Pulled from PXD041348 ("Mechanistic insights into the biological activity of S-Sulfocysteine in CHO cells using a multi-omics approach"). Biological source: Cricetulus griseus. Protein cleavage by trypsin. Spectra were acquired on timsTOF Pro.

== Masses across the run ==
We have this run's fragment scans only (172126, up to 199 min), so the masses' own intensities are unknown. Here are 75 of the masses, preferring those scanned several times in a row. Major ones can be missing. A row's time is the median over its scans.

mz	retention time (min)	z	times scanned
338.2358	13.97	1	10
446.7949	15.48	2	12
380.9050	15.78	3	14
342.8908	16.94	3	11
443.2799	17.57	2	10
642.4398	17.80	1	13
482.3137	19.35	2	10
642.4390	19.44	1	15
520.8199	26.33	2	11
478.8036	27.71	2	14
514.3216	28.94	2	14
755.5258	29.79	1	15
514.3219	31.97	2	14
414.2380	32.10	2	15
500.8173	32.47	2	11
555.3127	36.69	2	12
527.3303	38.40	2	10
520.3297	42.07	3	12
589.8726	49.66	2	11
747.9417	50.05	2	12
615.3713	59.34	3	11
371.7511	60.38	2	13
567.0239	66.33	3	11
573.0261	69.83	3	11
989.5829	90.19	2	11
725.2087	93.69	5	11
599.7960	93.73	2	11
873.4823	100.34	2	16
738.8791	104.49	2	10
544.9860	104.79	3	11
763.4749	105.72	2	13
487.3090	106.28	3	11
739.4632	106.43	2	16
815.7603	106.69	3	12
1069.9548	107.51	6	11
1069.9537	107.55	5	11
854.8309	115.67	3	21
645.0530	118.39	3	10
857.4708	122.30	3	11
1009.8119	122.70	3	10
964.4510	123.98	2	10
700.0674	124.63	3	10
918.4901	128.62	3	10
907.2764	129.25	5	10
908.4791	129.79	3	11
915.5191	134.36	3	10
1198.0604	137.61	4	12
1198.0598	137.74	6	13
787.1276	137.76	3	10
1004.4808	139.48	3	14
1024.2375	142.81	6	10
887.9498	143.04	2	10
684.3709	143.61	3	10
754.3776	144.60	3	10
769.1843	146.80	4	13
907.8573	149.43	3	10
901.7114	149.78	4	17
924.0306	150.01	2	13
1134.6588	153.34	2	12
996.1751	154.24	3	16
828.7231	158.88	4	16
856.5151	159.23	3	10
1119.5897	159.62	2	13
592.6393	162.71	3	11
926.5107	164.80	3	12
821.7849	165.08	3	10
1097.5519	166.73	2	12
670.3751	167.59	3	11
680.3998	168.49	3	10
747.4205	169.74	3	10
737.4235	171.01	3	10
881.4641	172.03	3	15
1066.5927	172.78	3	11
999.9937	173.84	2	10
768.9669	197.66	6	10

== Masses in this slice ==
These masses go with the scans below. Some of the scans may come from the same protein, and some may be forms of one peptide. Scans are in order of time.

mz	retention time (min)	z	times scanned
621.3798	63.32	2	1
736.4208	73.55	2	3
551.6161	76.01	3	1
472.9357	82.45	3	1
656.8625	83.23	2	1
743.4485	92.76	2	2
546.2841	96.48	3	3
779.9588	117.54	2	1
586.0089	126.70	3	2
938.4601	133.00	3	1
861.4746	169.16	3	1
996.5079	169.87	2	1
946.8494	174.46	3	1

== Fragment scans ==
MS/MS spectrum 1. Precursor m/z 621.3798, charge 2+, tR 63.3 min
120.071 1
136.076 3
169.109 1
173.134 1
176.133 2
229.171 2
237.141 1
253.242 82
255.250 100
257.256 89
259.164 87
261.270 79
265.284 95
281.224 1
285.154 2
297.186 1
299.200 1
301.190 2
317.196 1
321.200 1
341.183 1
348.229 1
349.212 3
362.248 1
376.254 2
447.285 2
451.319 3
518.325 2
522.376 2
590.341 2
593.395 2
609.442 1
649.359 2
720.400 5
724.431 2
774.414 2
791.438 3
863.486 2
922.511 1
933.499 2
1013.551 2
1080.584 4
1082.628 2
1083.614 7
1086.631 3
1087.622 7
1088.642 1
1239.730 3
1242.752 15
Ranking:
- [+304.2071]-AAAMAAK[+304.2071] (fairly confident)
From: Small ribosomal subunit protein uS15m (Mrps15, A0A9J7GMX5)
Peak annotations:
451.319 y1
593.395 y3
724.431 y4
376.254 b1
447.285 b2
518.325 b3
649.359 b4
720.400 b5
791.438 b6

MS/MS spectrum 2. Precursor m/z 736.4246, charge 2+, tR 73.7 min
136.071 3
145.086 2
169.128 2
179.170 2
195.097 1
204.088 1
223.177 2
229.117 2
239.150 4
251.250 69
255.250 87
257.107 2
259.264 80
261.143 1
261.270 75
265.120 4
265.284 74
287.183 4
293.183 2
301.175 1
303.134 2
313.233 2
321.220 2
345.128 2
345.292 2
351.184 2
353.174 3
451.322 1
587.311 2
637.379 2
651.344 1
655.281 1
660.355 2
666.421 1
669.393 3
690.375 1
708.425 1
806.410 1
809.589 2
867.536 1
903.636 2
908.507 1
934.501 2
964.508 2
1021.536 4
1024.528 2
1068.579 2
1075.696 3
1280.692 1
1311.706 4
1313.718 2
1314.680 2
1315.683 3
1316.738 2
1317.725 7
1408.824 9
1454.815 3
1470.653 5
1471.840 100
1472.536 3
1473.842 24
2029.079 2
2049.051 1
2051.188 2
Ranking: unidentified

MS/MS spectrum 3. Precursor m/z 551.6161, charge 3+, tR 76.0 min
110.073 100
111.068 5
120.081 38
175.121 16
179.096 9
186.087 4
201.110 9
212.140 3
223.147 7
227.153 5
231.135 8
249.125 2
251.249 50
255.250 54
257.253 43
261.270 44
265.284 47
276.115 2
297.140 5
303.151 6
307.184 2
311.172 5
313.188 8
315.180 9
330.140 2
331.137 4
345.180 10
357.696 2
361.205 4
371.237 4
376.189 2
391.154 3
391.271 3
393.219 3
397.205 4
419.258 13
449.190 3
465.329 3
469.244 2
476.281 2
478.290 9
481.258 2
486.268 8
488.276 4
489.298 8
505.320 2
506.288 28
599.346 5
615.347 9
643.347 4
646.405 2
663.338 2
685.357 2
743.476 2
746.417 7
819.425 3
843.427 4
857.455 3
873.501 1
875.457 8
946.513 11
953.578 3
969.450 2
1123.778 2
Ranking:
- [+304.2071]-NSHAEFLDIM[+15.9949]R (confident)
From: Deoxyribonuclease TATDN1 (A0A8C2LS11)
Peak annotations:
175.121 y1
419.258 b1
506.288 b2
643.347 b3
357.696 b4++
843.427 b5
371.237 y3-CH4SO
486.268 y4-CH4SO
599.346 y5-CH4SO
746.417 y6-CH4SO
875.457 y7-CH4SO
488.276 b2-H2O
478.290 a2
615.347 a3
376.189 int. FLD
110.073 imm H
120.081 imm F

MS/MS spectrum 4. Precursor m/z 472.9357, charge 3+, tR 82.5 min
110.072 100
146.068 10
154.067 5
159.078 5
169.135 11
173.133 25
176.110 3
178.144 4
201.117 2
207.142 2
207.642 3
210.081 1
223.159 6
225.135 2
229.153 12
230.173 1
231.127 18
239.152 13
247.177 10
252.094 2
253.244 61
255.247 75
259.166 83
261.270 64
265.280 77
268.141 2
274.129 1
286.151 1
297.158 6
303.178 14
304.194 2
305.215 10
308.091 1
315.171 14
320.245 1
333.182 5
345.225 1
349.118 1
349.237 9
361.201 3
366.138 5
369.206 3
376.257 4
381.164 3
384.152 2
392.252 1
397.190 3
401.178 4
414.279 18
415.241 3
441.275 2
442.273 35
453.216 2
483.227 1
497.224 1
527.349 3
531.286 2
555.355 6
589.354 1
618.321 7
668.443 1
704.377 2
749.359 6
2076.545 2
Ranking:
- [+304.2071]-HLLMSIDQR (confident)
From: Small ribosomal subunit protein uS15m (Mrps15, A0A9J7GMX5)
Peak annotations:
303.178 y2
531.286 y4
618.321 y5
749.359 y6
442.273 b1
555.355 b2
668.443 b3
286.151 y2-NH3
401.178 y3-NH3
414.279 a1
110.072 imm H
305.215 cleaved tag

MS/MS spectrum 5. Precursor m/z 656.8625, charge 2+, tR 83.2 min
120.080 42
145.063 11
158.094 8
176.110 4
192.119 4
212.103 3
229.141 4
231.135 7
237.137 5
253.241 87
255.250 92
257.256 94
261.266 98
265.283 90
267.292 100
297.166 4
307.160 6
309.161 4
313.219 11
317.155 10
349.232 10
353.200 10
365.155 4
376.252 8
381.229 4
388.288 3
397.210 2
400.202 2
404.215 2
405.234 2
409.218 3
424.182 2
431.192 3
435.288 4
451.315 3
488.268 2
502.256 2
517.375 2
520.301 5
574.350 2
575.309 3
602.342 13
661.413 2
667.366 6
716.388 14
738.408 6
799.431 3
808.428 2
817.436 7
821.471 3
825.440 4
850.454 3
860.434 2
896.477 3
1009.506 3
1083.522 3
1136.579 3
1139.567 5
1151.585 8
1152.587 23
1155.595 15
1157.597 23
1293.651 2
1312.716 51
Ranking:
- [+304.2071]-SAGFASALER (fairly confident)
From: 28S ribosomal protein S28, mitochondrial isoform X2 (Mrps28, A0A8C2MIG0)
Peak annotations:
575.309 y5
397.210 y7++
850.454 y8
520.301 b3
667.366 b4
738.408 b5
825.440 b6
896.477 b7
158.094 y1-NH3
435.288 a2
1312.716 prec
120.080 imm F

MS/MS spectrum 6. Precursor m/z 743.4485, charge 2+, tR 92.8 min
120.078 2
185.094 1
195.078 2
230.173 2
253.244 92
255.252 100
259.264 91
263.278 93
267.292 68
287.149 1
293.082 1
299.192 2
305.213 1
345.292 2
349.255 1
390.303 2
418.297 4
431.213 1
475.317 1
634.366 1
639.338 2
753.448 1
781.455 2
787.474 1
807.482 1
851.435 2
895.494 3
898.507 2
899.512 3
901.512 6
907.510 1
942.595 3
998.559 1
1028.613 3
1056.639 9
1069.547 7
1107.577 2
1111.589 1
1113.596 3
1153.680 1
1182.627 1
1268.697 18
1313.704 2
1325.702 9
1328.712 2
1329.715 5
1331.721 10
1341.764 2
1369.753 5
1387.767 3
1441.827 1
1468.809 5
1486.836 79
Ranking:
- [+304.2071]-VFQEVQK[+304.2071] (tentative)
- [+304.2071]-LPARELSAPAR via the M+1 peak (doubtful)
The evidence is split between these peptides.
From: Small ribosomal subunit protein uS15m (Mrps15, A0A9J7GMX5), if the peptide is right
Peak annotations for the first candidate:
807.482 y4
907.510 b5
120.078 imm F
305.213 cleaved tag

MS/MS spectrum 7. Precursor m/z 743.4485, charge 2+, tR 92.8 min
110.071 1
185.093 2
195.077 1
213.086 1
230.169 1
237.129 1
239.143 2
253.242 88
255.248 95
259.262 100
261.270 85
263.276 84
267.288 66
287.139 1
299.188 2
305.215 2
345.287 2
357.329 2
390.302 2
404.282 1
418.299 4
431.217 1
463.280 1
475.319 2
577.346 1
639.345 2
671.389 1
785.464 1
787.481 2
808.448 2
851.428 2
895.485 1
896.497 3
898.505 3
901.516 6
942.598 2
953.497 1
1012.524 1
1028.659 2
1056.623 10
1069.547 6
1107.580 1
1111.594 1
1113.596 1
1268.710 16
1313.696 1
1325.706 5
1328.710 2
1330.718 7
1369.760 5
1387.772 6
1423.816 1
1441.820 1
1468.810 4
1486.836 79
Ranking:
- [+304.2071]-VFQEVQK[+304.2071] (fairly confident)
From: Small ribosomal subunit protein uS15m (Mrps15, A0A9J7GMX5)
Peak annotations:
404.282 b1
808.448 b4
305.215 cleaved tag

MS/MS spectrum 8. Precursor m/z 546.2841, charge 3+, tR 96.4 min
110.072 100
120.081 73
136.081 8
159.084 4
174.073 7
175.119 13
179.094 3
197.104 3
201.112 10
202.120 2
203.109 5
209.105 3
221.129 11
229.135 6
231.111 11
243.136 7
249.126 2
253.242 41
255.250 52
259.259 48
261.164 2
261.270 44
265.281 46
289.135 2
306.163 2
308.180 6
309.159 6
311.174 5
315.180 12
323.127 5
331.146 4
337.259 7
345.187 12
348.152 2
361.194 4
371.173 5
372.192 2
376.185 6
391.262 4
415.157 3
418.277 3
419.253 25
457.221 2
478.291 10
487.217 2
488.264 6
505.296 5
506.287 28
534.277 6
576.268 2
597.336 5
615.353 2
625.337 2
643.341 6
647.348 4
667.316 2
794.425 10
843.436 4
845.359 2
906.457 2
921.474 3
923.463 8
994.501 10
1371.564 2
Compared with scan 3, this peptide measures about 16.00 Da lighter. Recurring here: that scan's b1, b2, b3, b5 and y1.
Ranking:
- [+304.2071]-NSHAEFLDIMR (confident)
From: Deoxyribonuclease TATDN1 (A0A8C2LS11)
Peak annotations:
175.119 y1
306.163 y2
534.277 y4
647.348 y5
794.425 y6
923.463 y7
994.501 y8
419.253 b1
506.287 b2
643.341 b3
843.436 b5
289.135 y2-NH3
315.180 y5-H2O++
906.457 y7-NH3
625.337 b3-H2O
391.262 a1
478.291 a2
615.353 a3
209.105 int. HA
348.152 int. AEF
376.185 int. FLD
110.072 imm H
120.081 imm F

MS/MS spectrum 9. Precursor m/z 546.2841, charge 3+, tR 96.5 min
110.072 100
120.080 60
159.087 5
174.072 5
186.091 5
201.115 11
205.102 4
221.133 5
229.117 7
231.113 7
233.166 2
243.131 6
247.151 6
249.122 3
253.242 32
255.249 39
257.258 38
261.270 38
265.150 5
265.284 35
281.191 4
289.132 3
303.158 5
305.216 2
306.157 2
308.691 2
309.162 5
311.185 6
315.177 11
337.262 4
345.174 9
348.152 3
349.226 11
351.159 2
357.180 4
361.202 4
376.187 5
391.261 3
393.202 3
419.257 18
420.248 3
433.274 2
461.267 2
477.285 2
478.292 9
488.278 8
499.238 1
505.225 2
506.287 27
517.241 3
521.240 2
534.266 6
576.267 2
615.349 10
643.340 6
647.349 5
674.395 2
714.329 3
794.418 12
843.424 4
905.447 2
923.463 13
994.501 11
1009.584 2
Same precursor as scan 8 and at about the same time. Recurring here: scan 8's b3, b5, y2, y4, y5, y6, y7 and y8.
Ranking:
- [+304.2071]-NSHAEFLDIMR (confident)
From: Deoxyribonuclease TATDN1 (A0A8C2LS11)
Peak annotations:
306.157 y2
534.266 y4
647.349 y5
794.418 y6
923.463 y7
994.501 y8
419.257 b1
506.287 b2
643.340 b3
843.424 b5
289.132 y2-NH3
517.241 y4-NH3
315.177 y5-H2O++
905.447 y7-H2O
488.278 b2-H2O
391.261 a1
478.292 a2
615.349 a3
229.117 int. LD
348.152 int. AEF
376.187 int. FLD
505.225 int. EFLD
110.072 imm H
120.080 imm F

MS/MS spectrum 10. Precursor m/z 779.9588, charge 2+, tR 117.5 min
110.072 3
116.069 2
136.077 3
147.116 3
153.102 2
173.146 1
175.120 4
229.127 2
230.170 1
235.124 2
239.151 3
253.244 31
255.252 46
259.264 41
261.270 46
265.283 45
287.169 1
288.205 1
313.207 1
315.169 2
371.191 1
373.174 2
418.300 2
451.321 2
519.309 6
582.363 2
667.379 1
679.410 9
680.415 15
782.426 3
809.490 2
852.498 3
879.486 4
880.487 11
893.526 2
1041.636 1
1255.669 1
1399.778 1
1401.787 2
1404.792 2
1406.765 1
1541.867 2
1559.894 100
Ranking: no peptide assigned

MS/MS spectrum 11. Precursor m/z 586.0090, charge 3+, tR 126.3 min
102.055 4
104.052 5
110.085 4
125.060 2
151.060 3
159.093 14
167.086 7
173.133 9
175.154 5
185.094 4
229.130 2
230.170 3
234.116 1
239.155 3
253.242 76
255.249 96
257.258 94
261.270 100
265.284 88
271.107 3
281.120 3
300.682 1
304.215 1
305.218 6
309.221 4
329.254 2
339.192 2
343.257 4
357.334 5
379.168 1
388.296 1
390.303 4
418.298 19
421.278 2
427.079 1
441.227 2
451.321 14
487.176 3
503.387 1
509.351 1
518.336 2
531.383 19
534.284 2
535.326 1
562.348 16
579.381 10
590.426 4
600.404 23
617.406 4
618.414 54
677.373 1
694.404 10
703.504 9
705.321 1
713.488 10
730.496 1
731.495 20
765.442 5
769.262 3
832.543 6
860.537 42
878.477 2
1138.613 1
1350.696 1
Ranking:
- [+304.2071]-ILSLEMADQK[+304.2071] (confident)
From: Small ribosomal subunit protein uS15m (Mrps15, A0A9J7GMX5)
Peak annotations:
451.321 y1
579.381 y2
694.404 y3
765.442 y4
1138.613 y7
418.298 b1
531.383 b2
618.414 b3
731.495 b4
860.537 b5
562.348 y2-NH3
677.373 y3-NH3
339.192 y3-NH3++
878.477 y5-H2O
600.404 b3-H2O
713.488 b4-H2O
390.303 a1
503.387 a2
590.426 a3
703.504 a4
832.543 a5
102.055 imm E
104.052 imm M

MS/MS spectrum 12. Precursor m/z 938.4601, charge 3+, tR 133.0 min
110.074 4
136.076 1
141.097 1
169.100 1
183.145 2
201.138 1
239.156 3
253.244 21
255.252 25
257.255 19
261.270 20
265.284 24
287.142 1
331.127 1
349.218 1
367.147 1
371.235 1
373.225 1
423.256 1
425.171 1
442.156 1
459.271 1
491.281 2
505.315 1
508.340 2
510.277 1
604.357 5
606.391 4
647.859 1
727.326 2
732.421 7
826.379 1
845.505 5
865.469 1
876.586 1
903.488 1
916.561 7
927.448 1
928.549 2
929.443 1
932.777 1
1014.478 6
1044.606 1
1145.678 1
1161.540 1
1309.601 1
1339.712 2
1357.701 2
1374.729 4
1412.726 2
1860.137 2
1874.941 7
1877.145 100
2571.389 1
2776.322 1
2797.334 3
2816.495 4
Ranking:
- [+304.2071]-DALQLAQTNDMFFSTVGC[+57.0215]HPTR (fairly confident)
From: Deoxyribonuclease TATDN1 (A0A8C2LS11)
Peak annotations:
373.225 y3
510.277 y4
727.326 y6
927.448 y8
1014.478 y9
1161.540 y10
491.281 b2
604.357 b3
732.421 b4
845.505 b5
1044.606 b7
1374.729 b10
1357.701 b10-NH3
932.777 prec-NH3+++
110.074 imm H

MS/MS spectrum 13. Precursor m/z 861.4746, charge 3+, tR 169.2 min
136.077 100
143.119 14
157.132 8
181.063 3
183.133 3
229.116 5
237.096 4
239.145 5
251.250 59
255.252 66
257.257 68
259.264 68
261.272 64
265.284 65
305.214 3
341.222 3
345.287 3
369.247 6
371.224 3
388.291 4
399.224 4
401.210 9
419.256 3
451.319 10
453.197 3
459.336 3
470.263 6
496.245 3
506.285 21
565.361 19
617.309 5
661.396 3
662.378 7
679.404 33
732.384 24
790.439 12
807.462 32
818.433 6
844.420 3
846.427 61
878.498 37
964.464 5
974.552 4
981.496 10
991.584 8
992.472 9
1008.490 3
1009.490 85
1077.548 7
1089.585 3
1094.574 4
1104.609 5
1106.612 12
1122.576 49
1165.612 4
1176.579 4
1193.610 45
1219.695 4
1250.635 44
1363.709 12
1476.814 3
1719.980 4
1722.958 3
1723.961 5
Ranking:
- [+304.2071]-NSPENYLAGLLDLAQNNK[+304.2071] (confident)
From: Deoxyribonuclease TATDN1 (A0A8C2LS11)
Peak annotations:
451.319 y1
565.361 y2
679.404 y3
807.462 y4
878.498 y5
991.584 y6
1106.612 y7
1219.695 y8
419.256 b1
506.285 b2
732.384 b4
846.427 b5
1009.490 b6
1122.576 b7
1193.610 b8
1250.635 b9
1363.709 b10
661.396 y3-H2O
662.378 y3-NH3
790.439 y4-NH3
974.552 y6-NH3
1089.585 y7-NH3
992.472 b6-NH3
1176.579 b8-NH3
818.433 a5
981.496 a6
1094.574 a7
1165.612 a8
229.116 int. LD
399.224 int. GLLD
136.077 imm Y
305.214 cleaved tag

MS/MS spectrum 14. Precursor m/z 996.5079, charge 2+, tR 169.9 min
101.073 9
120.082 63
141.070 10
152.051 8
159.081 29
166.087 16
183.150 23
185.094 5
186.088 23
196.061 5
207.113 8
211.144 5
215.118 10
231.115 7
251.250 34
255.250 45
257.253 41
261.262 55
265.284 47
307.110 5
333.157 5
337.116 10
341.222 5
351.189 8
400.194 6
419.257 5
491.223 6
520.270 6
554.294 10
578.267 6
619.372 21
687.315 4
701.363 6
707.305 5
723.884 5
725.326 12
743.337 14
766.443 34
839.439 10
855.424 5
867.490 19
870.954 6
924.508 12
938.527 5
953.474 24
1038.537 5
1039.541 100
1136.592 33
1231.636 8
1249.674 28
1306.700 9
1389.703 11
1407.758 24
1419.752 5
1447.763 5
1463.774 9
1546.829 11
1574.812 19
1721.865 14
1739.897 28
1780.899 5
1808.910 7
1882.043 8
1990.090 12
Ranking:
- [+304.2071]-NSLFTGDPLGTGQFSF (confident)
From: Sec1 family domain-containing protein 1 (H671_5g15095, A0A061I230)
Peak annotations:
166.087 y1
743.337 y7
953.474 y9
419.257 b1
619.372 b3
766.443 b4
867.490 b5
924.508 b6
1039.541 b7
1136.592 b8
1249.674 b9
1306.700 b10
1407.758 b11
1739.897 b14
725.326 y7-H2O
1574.812 b13-H2O
1808.910 b15-H2O
183.150 int. PL-CO
186.088 int. GQ
211.144 int. PL
333.157 int. GQF
554.294 int. PLGTGQ
120.082 imm F

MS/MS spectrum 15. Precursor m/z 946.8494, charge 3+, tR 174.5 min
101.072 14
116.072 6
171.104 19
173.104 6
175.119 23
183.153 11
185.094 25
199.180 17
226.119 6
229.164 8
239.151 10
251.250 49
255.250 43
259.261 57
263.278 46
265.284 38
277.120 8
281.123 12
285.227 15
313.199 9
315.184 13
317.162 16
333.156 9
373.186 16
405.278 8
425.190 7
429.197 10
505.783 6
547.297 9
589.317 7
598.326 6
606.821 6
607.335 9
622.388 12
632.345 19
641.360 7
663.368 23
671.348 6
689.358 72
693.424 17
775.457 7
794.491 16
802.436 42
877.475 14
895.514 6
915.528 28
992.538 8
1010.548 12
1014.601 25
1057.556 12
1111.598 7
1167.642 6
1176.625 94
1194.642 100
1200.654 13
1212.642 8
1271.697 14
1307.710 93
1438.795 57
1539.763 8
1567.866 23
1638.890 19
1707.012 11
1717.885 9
Ranking:
- [+304.2071]-FLGATTDTTLLEADAVLLGLQESR (confident)
From: 28S ribosomal protein S28, mitochondrial isoform X2 (Mrps28, A0A8C2MIG0)
Peak annotations:
175.119 y1
632.345 y5
689.358 y6
802.436 y7
915.528 y8
1014.601 y9
1200.654 y11
1271.697 y12
622.388 b3
693.424 b4
895.514 b6
1010.548 b7
1111.598 b8
1212.642 b9
1438.795 b11
1567.866 b12
1638.890 b13
373.186 y3-H2O
671.348 y6-H2O
992.538 b7-H2O
1194.642 b9-H2O
1307.710 b10-H2O
429.197 int. LEAD
101.072 imm Q

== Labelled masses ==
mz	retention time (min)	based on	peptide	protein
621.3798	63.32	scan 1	[+304.2071]-AAAMAAK[+304.2071]	Mrps15
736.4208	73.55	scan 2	unassigned	-
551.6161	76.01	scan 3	[+304.2071]-NSHAEFLDIM[+15.9949]R	Deoxyribonuclease TATDN1 (A0A8C2LS11)
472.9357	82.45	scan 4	[+304.2071]-HLLMSIDQR	Mrps15
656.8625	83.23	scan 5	[+304.2071]-SAGFASALER	Mrps28
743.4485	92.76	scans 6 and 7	[+304.2071]-VFQEVQK[+304.2071]	Mrps15
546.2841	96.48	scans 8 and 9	[+304.2071]-NSHAEFLDIMR	Deoxyribonuclease TATDN1 (A0A8C2LS11)
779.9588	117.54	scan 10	unassigned	-
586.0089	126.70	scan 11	[+304.2071]-ILSLEMADQK[+304.2071]	Mrps15
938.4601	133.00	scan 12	[+304.2071]-DALQLAQTNDMFFSTVGC[+57.0215]HPTR	Deoxyribonuclease TATDN1 (A0A8C2LS11)
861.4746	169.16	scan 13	[+304.2071]-NSPENYLAGLLDLAQNNK[+304.2071]	Deoxyribonuclease TATDN1 (A0A8C2LS11)
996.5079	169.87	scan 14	[+304.2071]-NSLFTGDPLGTGQFSF	Sec1 family domain-containing protein 1 (A0A061I230)
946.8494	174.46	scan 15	[+304.2071]-FLGATTDTTLLEADAVLLGLQESR	Mrps28

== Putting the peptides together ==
- Scans 1, 4, 7 and 11: 4 peptides of Small ribosomal subunit protein uS15m (Mrps15, A0A9J7GMX5). These scans cover residues 117-126, 180-188, 238-244 and 254-260 of its 282 residues. Scan 6 may belong here too.
- Scans 3, 8, 9, 12 and 13: 3 peptides of Deoxyribonuclease TATDN1 (A0A8C2LS11). These scans cover residues 60-81, 88-105 and 153-163 of its 296 residues.
- Scans 5 and 15: 2 peptides of 28S ribosomal protein S28, mitochondrial isoform X2 (Mrps28, A0A8C2MIG0). These scans cover residues 49-58 and 152-175 of its 186 residues.